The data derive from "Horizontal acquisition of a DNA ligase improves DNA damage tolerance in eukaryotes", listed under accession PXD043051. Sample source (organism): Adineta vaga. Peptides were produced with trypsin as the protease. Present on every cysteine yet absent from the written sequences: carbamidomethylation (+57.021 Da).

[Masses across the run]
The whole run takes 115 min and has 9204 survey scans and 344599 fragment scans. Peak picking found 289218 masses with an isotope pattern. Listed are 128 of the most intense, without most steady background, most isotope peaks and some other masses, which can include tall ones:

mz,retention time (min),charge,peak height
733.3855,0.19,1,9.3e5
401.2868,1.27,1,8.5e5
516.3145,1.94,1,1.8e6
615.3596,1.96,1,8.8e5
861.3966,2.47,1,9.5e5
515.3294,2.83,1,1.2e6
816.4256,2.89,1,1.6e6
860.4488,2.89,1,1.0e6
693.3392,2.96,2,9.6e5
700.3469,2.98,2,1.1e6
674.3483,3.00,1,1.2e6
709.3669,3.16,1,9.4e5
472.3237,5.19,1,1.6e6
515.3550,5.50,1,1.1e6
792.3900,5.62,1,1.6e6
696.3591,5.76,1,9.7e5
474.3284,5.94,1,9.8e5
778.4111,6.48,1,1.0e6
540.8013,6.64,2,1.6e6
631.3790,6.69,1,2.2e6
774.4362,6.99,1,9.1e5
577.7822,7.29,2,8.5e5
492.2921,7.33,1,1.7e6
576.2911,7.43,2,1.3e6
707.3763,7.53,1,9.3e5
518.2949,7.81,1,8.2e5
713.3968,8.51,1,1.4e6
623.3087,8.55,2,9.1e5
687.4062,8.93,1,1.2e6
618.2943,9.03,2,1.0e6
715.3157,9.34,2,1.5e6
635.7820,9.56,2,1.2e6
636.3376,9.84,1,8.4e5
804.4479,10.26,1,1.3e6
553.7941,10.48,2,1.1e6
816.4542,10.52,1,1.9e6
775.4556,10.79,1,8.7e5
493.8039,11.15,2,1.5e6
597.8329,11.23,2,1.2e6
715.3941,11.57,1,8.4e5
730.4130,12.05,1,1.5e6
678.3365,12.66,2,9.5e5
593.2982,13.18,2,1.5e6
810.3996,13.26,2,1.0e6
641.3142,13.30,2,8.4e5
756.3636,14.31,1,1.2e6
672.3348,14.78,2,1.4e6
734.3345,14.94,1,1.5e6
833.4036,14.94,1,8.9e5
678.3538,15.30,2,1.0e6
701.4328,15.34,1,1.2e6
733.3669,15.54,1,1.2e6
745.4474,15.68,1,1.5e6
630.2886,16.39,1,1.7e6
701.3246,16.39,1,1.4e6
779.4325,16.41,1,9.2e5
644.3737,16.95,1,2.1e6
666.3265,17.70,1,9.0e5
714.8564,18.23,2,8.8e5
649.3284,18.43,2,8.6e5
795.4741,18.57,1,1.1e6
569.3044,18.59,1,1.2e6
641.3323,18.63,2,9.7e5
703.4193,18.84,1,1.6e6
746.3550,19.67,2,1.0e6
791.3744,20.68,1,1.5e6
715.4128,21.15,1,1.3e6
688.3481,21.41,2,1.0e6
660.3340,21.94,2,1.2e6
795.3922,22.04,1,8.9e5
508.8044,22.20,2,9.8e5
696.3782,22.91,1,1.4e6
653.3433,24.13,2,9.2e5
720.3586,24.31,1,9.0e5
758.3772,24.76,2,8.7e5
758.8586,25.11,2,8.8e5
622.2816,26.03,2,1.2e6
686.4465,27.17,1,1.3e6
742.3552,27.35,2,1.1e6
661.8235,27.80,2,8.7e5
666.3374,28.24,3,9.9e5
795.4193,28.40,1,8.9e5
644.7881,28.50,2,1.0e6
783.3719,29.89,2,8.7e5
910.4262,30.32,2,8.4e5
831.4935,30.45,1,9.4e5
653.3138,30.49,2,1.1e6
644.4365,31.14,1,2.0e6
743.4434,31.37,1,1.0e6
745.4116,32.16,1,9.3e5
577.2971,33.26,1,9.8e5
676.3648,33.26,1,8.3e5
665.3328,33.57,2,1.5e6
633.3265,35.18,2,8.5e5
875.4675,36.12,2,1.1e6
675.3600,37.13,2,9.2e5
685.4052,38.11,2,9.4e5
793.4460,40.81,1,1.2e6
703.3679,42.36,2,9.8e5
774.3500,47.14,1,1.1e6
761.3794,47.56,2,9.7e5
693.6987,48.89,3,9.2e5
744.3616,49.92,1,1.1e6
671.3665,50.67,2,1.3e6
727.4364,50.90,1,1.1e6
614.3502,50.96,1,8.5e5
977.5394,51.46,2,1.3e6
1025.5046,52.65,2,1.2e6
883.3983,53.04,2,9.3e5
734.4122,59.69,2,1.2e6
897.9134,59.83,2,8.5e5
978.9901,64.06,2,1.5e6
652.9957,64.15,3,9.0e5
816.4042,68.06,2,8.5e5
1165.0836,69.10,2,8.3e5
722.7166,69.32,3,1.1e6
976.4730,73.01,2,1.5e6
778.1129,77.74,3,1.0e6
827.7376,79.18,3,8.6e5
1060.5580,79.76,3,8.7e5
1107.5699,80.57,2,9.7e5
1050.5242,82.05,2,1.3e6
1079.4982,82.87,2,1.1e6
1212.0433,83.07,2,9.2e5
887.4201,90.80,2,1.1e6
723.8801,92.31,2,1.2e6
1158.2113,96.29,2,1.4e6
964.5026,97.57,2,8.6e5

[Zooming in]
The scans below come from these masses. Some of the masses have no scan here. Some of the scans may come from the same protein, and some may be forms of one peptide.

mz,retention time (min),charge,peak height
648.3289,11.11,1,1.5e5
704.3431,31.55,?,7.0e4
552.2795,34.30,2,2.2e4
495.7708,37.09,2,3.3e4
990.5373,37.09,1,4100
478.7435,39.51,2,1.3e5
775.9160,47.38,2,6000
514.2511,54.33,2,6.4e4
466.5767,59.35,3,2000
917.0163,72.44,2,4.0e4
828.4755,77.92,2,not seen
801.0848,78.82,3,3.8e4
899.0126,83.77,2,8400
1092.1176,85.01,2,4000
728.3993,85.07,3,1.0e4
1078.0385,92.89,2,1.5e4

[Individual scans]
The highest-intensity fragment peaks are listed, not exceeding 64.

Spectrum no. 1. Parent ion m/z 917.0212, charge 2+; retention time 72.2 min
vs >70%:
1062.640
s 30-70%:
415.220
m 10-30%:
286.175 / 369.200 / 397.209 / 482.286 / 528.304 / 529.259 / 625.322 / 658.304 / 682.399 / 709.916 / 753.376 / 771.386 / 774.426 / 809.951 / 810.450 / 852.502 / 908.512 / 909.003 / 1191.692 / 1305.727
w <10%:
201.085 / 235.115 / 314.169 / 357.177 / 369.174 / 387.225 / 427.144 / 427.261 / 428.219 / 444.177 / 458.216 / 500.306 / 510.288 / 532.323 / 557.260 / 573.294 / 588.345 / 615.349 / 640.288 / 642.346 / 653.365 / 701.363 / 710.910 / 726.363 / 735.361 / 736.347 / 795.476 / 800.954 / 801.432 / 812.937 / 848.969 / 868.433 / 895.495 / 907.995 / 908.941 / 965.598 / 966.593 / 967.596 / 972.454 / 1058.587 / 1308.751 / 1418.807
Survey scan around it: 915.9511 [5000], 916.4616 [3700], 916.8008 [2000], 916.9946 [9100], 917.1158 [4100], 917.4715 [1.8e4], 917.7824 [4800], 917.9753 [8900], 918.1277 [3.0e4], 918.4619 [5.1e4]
Annotation:
1062.640  y10
415.220  b4
682.399  y6
771.386  b7
528.304  b5
852.502  y8
369.200  y3
1305.727  y12
810.450  y15++ iso1
482.286  y4
809.951  y15++
709.916  y13++
753.376  b7-H2O
286.175  b3
774.426  y14++
1191.692  y11
908.512  precursor-NH3++
625.322  b6-NH3
397.209  b4-H2O
500.306  a5
642.346  b6
510.288  b5-H2O
795.476  y7
387.225  a4
801.432  y15-NH3++
907.995  precursor-H2O++
314.169  internal IAE
201.085  internal AE
653.365  y12++
357.177  internal EIN
1418.807  y13
965.598  y9
868.433  b8
800.954  y15-H2O++
Best match: TIAEINEPLGLSLIGHR (99%)
Protein: PDZ domain-containing protein (EDS130_LOCUS36926, A0A815M6F2, Adineta ricciae)

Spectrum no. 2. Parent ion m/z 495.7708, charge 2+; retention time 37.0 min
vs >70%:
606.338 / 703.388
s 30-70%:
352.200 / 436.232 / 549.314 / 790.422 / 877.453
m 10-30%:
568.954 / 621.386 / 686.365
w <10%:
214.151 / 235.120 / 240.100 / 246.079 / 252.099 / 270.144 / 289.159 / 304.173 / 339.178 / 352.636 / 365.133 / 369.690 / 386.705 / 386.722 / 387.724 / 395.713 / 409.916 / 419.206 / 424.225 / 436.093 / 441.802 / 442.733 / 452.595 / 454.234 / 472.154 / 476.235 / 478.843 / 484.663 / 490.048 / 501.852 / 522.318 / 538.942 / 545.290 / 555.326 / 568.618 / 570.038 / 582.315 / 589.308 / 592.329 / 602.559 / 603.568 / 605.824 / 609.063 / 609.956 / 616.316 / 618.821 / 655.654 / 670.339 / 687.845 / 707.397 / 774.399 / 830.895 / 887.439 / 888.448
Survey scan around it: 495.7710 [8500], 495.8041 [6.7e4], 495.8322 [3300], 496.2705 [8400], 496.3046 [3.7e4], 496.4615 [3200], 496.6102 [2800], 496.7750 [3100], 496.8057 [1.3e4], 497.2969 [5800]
Annotation:
703.388  y6
606.338  y5
790.422  y7
877.453  y8
549.314  y4
352.200  y6++
686.365  y6-NH3
386.705  y7-H2O++
270.144  b3-H2O
395.713  y7++
589.308  b6
289.159  y2
424.225  b5-H2O
Best match: ISSPGFLNR (98%)
Protein: Uncharacterized protein (XAT740_LOCUS40404, A0A815UCD6, Adineta ricciae)

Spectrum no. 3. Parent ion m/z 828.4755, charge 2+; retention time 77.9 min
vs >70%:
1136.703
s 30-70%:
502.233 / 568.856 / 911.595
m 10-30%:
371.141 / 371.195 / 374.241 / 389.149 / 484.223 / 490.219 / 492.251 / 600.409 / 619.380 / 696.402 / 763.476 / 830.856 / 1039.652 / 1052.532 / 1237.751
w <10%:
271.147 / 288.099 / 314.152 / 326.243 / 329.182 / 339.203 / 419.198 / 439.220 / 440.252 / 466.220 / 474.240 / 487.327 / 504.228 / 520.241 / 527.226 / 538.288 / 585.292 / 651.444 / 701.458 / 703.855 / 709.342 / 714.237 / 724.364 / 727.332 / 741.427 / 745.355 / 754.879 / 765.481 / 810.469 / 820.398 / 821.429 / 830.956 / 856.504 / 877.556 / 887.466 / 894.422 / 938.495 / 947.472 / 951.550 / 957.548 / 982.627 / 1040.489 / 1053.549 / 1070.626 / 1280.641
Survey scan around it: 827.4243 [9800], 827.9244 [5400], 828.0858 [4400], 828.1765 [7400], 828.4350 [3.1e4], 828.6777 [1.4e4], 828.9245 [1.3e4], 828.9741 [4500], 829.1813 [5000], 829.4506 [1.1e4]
Annotation:
1136.703  y11
911.595  y8
568.856  y11++
502.233  b5-H2O
492.251  a5
600.409  y5
1039.652  y10
374.241  y3
619.380  y12++
1237.751  y12
745.355  b8
701.458  y6
339.203  internal GAPI
487.327  y4
314.152  b3-H2O
520.241  b5
982.627  y9
651.444  internal PITLIL
419.198  b4
Best match: ISMSTPGAPITLILNK (99%)
Protein: PDZ domain-containing protein (EDS130_LOCUS36926, A0A815M6F2, Adineta ricciae)

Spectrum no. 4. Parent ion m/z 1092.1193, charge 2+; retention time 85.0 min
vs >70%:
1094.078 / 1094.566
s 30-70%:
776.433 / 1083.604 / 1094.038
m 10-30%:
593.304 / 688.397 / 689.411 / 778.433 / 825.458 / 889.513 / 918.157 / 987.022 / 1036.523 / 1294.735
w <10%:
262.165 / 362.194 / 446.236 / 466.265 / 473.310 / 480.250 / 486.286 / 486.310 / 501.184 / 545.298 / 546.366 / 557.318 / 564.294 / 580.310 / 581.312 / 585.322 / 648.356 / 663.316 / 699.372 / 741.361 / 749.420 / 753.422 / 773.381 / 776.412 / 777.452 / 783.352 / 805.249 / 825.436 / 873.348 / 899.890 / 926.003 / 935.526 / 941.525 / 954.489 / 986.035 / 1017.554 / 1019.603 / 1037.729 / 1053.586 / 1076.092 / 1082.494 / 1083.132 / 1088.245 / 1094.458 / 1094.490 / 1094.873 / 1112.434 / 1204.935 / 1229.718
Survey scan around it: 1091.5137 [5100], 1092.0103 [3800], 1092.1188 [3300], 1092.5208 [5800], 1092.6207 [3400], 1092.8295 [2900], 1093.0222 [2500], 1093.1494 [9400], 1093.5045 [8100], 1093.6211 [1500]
Annotation:
776.433  y6
1083.604  precursor-NH3++
889.513  y7
688.397  b6
1294.735  b11
825.458  b7
954.489  b8
1017.554  y8
935.526  y15++
557.318  y9-NH3++
1229.718  y10
580.310  y4
986.035  y16++
1053.586  b9
Best match: VITFLNHEVIQLPVYLER (99%)
Protein: PDZ domain-containing protein (EDS130_LOCUS36926, A0A815M6F2, Adineta ricciae)

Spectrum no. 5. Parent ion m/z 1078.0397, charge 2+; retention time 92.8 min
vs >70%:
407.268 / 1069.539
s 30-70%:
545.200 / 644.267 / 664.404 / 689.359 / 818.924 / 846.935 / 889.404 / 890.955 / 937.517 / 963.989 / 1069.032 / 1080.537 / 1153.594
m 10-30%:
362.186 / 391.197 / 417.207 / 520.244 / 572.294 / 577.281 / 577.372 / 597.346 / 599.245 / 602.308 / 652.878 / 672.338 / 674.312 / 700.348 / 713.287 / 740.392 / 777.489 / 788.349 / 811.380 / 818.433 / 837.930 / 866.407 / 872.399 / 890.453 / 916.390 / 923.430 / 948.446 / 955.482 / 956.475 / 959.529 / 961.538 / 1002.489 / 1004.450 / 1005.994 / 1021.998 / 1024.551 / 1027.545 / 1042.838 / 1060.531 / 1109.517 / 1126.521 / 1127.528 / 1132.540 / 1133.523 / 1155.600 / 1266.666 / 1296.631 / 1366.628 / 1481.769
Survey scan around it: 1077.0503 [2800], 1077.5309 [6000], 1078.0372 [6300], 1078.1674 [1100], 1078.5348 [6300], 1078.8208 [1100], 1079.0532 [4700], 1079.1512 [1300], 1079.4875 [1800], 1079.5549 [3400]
Annotation:
1069.539  precursor-NH3++
407.268  y3
664.404  y6
1069.032  precursor-H2O++
1153.594  y10
846.935  y16++
937.517  y8
890.955  y17++ iso1
889.404  b9
963.989  y18++
1024.551  y9
818.433  y15++
890.453  y17++
577.372  y5
1002.489  b10
788.349  b8
520.244  b5
1481.769  y13
674.312  b7
777.489  y7
955.482  y18-NH3++
837.930  y16-H2O++
1266.666  y11
Best match: LDFSGPGNTIESCISGIFIK (95%)
Protein: PDZ domain-containing protein (EDS130_LOCUS36926, A0A815M6F2, Adineta ricciae)

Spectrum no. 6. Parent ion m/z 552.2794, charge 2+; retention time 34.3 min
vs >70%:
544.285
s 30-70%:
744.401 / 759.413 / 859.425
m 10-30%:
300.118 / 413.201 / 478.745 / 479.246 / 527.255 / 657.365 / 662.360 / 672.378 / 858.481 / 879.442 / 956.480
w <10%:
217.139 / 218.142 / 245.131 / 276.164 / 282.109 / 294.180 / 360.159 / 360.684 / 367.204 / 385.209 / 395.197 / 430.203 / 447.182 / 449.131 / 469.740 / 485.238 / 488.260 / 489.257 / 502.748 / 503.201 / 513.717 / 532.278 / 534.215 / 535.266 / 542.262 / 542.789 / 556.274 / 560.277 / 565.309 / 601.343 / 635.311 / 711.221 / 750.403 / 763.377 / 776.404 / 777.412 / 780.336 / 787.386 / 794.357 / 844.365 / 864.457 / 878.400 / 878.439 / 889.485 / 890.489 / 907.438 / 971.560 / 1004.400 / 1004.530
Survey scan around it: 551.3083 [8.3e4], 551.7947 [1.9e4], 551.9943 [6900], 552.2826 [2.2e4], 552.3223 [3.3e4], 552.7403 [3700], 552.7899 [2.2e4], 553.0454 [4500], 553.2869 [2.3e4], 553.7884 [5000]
Annotation:
544.285  y5
859.425  y8
744.401  y7
300.118  internal PDS
956.480  y9
479.246  y9++ iso1
478.745  y9++
657.365  y6
413.201  internal PDSL
527.255  y5-NH3
385.209  internal SLPS
532.278  a5
469.740  y9-H2O++
282.109  internal PDS-H2O
560.277  b5
245.131  b2
360.159  b3
447.182  b4
542.262  b5-H2O
430.203  y4-NH3
Best match: FPDSLPSNAR (99%)
Protein: Uncharacterized protein (XAT740_LOCUS40404, A0A815UCD6, Adineta ricciae)

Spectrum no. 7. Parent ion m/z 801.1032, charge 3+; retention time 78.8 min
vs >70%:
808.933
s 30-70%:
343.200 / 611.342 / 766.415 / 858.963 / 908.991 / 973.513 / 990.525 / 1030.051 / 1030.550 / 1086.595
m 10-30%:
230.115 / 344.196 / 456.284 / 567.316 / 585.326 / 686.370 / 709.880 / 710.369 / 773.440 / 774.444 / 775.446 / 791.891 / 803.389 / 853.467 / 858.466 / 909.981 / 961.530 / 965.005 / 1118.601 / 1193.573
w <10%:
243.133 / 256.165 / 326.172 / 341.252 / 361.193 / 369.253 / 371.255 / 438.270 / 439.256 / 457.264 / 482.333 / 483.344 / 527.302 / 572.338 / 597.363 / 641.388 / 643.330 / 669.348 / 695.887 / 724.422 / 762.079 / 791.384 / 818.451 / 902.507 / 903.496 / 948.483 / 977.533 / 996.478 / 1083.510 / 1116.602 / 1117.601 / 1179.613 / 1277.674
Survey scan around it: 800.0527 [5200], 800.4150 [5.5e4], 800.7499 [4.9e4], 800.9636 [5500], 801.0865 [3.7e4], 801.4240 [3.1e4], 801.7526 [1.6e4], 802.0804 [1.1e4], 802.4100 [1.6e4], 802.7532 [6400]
Annotation:
766.415  b14-NH3++
1030.550  y17++ iso1
973.513  y16++
343.200  b3
1030.051  y17++
858.963  y14++ iso1
1086.595  y18++
990.525  y7
908.991  y15++
611.342  y4
858.466  y14++
230.115  b2
965.005  y16-NH3++
456.284  b4
853.467  y6
585.326  b5
567.316  b5-H2O
686.370  b6
724.422  y5
695.887  y11++
457.264  internal LLET
438.270  b4-H2O
326.172  b3-NH3
669.348  b6-NH3
439.256  b4-NH3
243.133  internal LE
1277.674  y10
361.193  y2
Best match: TQLLETIPDISSIHELHIWR (99%)
Protein: Zinc transporter 1-like protein (IZO911_LOCUS18634, A0A814I837, Adineta steineri)

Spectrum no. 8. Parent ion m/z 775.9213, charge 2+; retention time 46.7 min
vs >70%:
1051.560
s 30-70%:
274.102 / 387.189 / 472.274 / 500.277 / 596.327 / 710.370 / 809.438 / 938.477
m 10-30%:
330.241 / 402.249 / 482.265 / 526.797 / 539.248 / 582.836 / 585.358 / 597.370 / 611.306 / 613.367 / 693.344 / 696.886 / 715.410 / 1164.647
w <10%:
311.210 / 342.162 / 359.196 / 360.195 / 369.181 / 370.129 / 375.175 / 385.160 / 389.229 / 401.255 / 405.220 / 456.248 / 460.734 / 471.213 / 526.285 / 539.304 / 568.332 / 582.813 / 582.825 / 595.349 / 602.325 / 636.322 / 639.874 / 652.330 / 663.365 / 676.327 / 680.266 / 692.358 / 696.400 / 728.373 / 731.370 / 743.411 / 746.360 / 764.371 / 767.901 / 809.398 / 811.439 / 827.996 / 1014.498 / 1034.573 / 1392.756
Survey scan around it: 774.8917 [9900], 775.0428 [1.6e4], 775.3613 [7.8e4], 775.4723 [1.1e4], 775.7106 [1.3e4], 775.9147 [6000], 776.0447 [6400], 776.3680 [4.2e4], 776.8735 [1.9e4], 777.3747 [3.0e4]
Annotation:
1051.560  y9
809.438  y7
387.189  b4
274.102  b3
938.477  y8
710.370  y6
596.327  y5
500.277  b5
472.274  a5
482.265  b5-H2O
1164.647  y10
585.358  a6
613.367  b6
402.249  y3
696.886  y12++
693.344  y6-NH3
1392.756  y12
405.220  y7++
369.181  b4-H2O
526.285  y9++
460.734  y8-H2O++
595.349  b6-H2O
582.825  y10++
456.248  internal LEVN
539.304  y4
Best match: TGDLILEVNGHNLR (99%)
Protein: PDZ domain-containing protein (EDS130_LOCUS36926, A0A815M6F2, Adineta ricciae)

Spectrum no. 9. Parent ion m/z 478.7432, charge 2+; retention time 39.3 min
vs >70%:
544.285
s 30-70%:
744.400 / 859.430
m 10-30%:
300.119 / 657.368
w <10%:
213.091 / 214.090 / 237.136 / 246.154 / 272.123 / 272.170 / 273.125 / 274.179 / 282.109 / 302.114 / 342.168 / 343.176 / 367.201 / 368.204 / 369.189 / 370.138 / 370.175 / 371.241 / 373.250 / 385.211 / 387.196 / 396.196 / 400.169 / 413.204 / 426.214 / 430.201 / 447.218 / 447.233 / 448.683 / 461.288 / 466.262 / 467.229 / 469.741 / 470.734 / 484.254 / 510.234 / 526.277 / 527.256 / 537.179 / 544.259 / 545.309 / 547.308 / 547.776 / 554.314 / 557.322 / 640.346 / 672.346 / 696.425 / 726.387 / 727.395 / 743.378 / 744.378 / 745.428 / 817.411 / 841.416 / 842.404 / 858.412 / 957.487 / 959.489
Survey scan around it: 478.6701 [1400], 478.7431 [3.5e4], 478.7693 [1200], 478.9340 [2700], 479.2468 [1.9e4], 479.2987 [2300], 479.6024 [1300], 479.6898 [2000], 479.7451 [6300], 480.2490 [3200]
Against scan 6, the neutral mass is about 147.07 Da lighter. The peaks in common include that scan's y5, y6, y7 and y8. Moved by the same mass: scan 6's b5 to 413.204 (b4 here).
Annotation:
544.285  y5
744.400  y7
859.430  y8
657.368  y6
300.119  b3
385.211  a4
527.256  y5-NH3
282.109  b3-H2O
447.233  y4
526.277  y5-H2O
413.204  b4
343.176  y3-NH3
246.154  y2
842.404  y8-NH3
430.201  y4-NH3
640.346  y6-NH3
726.387  y7-H2O
469.741  precursor-H2O++
841.416  y8-H2O
370.175  internal PSNA
272.123  a3
Best match: PDSLPSNAR (99%)
Protein: Uncharacterized protein (XAT740_LOCUS40404, A0A815UCD6, Adineta ricciae)

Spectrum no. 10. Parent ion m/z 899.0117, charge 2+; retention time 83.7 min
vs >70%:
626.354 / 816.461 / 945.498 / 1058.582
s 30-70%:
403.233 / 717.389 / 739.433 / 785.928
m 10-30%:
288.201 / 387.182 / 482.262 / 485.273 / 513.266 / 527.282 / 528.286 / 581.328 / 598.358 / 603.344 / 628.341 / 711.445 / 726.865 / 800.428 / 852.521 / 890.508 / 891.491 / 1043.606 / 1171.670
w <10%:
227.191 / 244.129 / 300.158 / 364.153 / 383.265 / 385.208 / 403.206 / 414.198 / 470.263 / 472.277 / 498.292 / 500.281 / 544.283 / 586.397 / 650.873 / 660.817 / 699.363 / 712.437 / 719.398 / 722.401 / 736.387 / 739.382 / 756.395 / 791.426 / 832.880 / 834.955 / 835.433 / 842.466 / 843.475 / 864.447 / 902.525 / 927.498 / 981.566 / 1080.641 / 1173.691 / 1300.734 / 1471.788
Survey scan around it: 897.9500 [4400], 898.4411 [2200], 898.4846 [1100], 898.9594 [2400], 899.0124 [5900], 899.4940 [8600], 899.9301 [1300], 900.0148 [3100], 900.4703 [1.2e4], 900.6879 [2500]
Annotation:
1058.582  y9
626.354  b6
816.461  y7
945.498  y8
739.433  b7
717.389  y6
785.928  y14++
403.233  y3
1171.670  y10
603.344  y5
711.445  a7
288.201  y2
852.521  b8
598.358  a6
890.508  precursor-NH3++
1471.788  y13
722.401  b7-NH3
470.263  internal DQIL
1080.641  b10
498.292  b5
927.498  y8-H2O
385.208  internal LVGD
981.566  b9
699.363  y12-NH3++
414.198  internal GDQI
842.466  y15++
736.387  y13++
383.265  b4
Best match: LLVGDQILEVNSIDLR (99%)
Protein: PDZ domain-containing protein (EDS130_LOCUS36926, A0A815M6F2, Adineta ricciae)

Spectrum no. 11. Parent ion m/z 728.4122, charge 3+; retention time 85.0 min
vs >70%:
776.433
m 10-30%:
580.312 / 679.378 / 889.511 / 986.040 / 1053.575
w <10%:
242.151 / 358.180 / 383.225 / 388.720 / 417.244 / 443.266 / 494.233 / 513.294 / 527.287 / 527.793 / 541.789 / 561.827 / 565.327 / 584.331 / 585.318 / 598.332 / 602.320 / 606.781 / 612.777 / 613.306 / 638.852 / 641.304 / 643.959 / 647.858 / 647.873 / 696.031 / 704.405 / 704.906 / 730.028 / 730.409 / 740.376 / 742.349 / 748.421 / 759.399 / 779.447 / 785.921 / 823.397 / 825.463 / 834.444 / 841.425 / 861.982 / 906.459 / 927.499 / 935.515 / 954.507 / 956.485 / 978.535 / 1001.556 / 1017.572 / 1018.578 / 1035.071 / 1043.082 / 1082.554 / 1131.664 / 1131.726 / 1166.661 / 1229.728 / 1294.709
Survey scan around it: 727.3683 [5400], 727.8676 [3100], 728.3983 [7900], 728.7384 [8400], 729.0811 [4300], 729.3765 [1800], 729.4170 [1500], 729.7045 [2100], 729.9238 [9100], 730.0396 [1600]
The same neutral mass as scan 4, in a different charge state and at about the same time. Shared peaks include that scan's b11, y4, y6, y7, y8, y10, y15++ and y16++.
Annotation:
776.433  y6
986.040  y16++
580.312  y4
889.511  y7
679.378  y5
1053.575  b9
1166.661  b10
1018.578  y8 iso1
935.515  y15++
1017.572  y8
954.507  b8
388.720  y6++
1294.709  b11
861.982  y14++
638.852  b11-H2O++
647.858  b11++
527.287  b9++
759.399  y6-NH3
825.463  b7
417.244  y3
242.151  internal IQ
1229.728  y10
443.266  b4-H2O
494.233  internal LNHE
704.405  b12++
602.320  internal PVYLE
748.421  y12++
Best match: VITFLNHEVIQLPVYLER (99%)
Protein: PDZ domain-containing protein (EDS130_LOCUS36926, A0A815M6F2, Adineta ricciae)

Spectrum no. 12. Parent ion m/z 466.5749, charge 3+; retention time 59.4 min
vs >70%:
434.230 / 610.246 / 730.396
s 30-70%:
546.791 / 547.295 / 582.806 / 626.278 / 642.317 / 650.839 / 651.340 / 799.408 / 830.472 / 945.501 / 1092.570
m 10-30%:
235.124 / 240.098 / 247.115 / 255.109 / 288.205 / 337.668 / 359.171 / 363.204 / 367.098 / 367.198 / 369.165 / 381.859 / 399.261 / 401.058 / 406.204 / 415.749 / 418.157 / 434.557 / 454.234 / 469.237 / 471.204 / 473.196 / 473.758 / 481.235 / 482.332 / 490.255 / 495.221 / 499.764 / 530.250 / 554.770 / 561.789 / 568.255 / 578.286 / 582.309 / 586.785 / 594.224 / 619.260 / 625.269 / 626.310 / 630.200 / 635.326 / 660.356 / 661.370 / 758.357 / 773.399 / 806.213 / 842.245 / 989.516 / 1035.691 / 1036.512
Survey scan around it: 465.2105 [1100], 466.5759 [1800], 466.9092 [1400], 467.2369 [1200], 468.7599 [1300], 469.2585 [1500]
Annotation:
434.230  y11+++
651.340  y11++ iso1
945.501  y8
546.791  y9++
1092.570  y9
650.839  y11++
642.317  y11-NH3++
830.472  y7
625.269  b6
660.356  y5
626.310  b11++
582.309  y10++
568.255  b5
561.789  b10++
Best match: PHAFDGLDRLEK (99%)
Protein: Uncharacterized protein (XAT740_LOCUS40404, A0A815UCD6, Adineta ricciae)

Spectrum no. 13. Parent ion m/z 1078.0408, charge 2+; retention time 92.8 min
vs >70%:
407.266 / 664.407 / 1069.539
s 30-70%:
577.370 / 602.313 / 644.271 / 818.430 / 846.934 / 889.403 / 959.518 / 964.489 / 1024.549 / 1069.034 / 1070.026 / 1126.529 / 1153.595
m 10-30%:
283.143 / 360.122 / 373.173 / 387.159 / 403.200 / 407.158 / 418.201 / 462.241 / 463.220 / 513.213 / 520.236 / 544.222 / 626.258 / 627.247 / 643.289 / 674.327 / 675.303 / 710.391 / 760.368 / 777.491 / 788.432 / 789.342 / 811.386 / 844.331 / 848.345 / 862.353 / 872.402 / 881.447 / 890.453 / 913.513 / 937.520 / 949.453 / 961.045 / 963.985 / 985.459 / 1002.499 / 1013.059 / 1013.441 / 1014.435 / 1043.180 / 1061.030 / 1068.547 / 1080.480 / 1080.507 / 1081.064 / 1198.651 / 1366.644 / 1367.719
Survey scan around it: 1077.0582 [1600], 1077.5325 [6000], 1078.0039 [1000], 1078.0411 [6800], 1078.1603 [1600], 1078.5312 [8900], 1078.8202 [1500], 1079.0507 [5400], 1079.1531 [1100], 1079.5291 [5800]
Same precursor as scan 5 and at about the same time. Recurring here: that scan's y7, y8, y9, y10, y15++, y16++, y17++ and y18++.
Annotation:
664.407  y6
1069.539  precursor-NH3++
407.266  y3
818.430  y15++
846.934  y16++
889.403  b9
1153.595  y10
964.489  y18++ iso1
1069.034  precursor-H2O++
1024.549  y9
577.370  y5
890.453  y17++
1002.499  b10
963.985  y18++
1367.719  y12
777.491  y7
881.447  y17-H2O++
520.236  b5
463.220  b4
674.327  b7
985.459  b10-NH3
407.158  internal DFSG
937.520  y8
Best match: LDFSGPGNTIESCISGIFIK (95%)
Protein: PDZ domain-containing protein (EDS130_LOCUS36926, A0A815M6F2, Adineta ricciae)

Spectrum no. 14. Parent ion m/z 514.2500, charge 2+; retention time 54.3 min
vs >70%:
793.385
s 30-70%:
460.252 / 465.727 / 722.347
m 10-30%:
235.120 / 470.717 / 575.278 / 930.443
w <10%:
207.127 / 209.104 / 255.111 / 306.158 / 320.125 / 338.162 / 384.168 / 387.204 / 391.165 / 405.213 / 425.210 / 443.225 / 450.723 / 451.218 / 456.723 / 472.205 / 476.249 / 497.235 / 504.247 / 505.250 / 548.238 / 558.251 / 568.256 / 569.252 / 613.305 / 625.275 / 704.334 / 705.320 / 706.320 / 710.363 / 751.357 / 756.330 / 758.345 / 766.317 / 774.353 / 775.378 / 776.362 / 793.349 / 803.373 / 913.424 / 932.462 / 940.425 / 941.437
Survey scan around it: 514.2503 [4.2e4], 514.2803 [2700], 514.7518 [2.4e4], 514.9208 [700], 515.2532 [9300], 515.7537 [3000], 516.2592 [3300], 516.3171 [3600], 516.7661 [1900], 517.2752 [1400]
Against scan 12, this peptide measures about 370.22 Da lighter. The peaks in common include scan 12's b5 and b6. Shifted by that mass, divided by the ion's charge: scan 12's y7 to 460.252 (y4 here), y8 to 575.278 (y5 here), y9 to 722.347 (y6 here), y11++ to 465.727 (y8++ here).
Annotation:
793.385  y7
722.347  y6
465.727  y8++
460.252  y4
930.443  y8
235.120  b2
575.278  y5
456.723  y8-H2O++
776.362  y7-NH3
505.250  precursor-H2O++
568.256  b5
391.165  internal AFDG
913.424  y8-NH3
775.378  y7-H2O
306.158  b3
625.275  b6
558.251  y5-NH3
207.127  a2
443.225  y4-NH3
320.125  internal FDG
209.104  internal HA
705.320  y6-NH3
704.334  y6-H2O
Best match: PHAFDGLDR (99%)
Protein: Uncharacterized protein (XAT740_LOCUS40404, A0A815UCD6, Adineta ricciae)

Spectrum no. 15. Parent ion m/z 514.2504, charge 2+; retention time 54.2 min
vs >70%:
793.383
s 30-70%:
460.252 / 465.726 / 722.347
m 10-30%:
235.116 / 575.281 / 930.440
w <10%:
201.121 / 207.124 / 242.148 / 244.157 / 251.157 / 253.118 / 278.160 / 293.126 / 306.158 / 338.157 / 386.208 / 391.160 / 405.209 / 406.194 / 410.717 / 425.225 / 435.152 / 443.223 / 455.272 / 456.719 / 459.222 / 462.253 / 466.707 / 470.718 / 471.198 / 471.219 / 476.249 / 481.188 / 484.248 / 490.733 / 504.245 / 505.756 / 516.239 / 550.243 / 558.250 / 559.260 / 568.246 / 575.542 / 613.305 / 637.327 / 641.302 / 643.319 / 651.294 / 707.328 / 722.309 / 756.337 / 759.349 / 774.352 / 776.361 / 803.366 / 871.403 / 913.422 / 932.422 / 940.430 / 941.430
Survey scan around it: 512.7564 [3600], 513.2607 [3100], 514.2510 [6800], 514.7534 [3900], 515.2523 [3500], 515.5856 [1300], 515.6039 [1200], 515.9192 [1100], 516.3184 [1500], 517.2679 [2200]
The same precursor as scan 14 and at about the same time. Recurring here: scan 14's b3, b5, y4, y5, y6, y7, y8 and y8++.
Annotation:
793.383  y7
465.726  y8++
722.347  y6
460.252  y4
930.440  y8
235.116  b2
575.281  y5
471.198  internal HAFD
776.361  y7-NH3
558.250  y5-NH3
306.158  b3
456.719  y8-H2O++
386.208  y3-NH3
913.422  y8-NH3
391.160  internal AFDG
278.160  a3
568.246  b5
443.223  y4-NH3
207.124  a2
550.243  b5-H2O
Best match: PHAFDGLDR (99%)
Protein: Uncharacterized protein (XAT740_LOCUS40404, A0A815UCD6, Adineta ricciae)

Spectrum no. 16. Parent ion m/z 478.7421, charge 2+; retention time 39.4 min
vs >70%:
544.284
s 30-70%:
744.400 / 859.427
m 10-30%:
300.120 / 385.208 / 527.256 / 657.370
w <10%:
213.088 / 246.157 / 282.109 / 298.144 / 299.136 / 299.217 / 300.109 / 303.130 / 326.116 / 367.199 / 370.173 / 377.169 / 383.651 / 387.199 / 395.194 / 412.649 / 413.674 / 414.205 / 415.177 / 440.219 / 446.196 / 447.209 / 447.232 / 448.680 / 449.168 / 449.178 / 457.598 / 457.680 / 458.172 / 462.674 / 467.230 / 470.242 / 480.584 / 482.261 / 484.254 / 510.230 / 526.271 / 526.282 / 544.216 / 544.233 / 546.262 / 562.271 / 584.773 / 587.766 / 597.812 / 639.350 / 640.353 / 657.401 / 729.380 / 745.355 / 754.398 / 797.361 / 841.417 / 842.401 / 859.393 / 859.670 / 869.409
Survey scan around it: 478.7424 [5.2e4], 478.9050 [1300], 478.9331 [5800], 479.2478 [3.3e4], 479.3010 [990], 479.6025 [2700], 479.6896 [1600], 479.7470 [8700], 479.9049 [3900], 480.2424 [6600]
Same precursor as scan 9 and at about the same time. Recurring here: that scan's b3, y2, y4, y5, y6, y7 and y8.
Annotation:
544.284  y5
859.427  y8
744.400  y7
657.370  y6
300.120  b3
527.256  y5-NH3
385.208  internal SLPS
447.232  y4
282.109  b3-H2O
213.088  b2
370.173  internal PSNA
395.194  b4-H2O
841.417  y8-H2O
526.271  y5-H2O
299.136  internal PSN
246.157  y2
842.401  y8-NH3
Best match: PDSLPSNAR (99%)
Protein: Uncharacterized protein (XAT740_LOCUS40404, A0A815UCD6, Adineta ricciae)

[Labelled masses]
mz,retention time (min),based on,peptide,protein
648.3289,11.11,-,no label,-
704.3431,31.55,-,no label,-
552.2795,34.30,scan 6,FPDSLPSNAR,Uncharacterized protein (A0A815UCD6)
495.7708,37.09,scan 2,ISSPGFLNR,Uncharacterized protein (A0A815UCD6)
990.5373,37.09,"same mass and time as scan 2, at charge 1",ISSPGFLNR,Uncharacterized protein (A0A815UCD6)
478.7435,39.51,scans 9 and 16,PDSLPSNAR,Uncharacterized protein (A0A815UCD6)
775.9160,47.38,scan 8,TGDLILEVNGHNLR,PDZ domain-containing protein (A0A815M6F2)
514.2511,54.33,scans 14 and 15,PHAFDGLDR,Uncharacterized protein (A0A815UCD6)
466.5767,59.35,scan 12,PHAFDGLDRLEK,Uncharacterized protein (A0A815UCD6)
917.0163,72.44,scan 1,TIAEINEPLGLSLIGHR,PDZ domain-containing protein (A0A815M6F2)
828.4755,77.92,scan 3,ISMSTPGAPITLILNK,PDZ domain-containing protein (A0A815M6F2)
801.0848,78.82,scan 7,TQLLETIPDISSIHELHIWR,Zinc transporter 1-like protein (A0A814I837)
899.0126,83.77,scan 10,LLVGDQILEVNSIDLR,PDZ domain-containing protein (A0A815M6F2)
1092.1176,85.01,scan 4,VITFLNHEVIQLPVYLER,PDZ domain-containing protein (A0A815M6F2)
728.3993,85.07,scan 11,VITFLNHEVIQLPVYLER,PDZ domain-containing protein (A0A815M6F2)
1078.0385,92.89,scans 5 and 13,LDFSGPGNTIESCISGIFIK,PDZ domain-containing protein (A0A815M6F2)

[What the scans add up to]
- Scans 1, 3, 4, 5, 8, 10, 11 and 13: 6 peptides of PDZ domain-containing protein (EDS130_LOCUS36926, A0A815M6F2, Adineta ricciae). These scans cover residues 838-855, 1040-1059, 1075-1088, 1182-1198, 1620-1635 and 1797-1812 of its 1976 residues.
- Scans 2, 6, 9, 12, 14, 15 and 16: 5 peptides of Uncharacterized protein (XAT740_LOCUS40404, A0A815UCD6, Adineta ricciae). These scans cover residues 121-129, 131-140 and 293-304 of its 635 residues.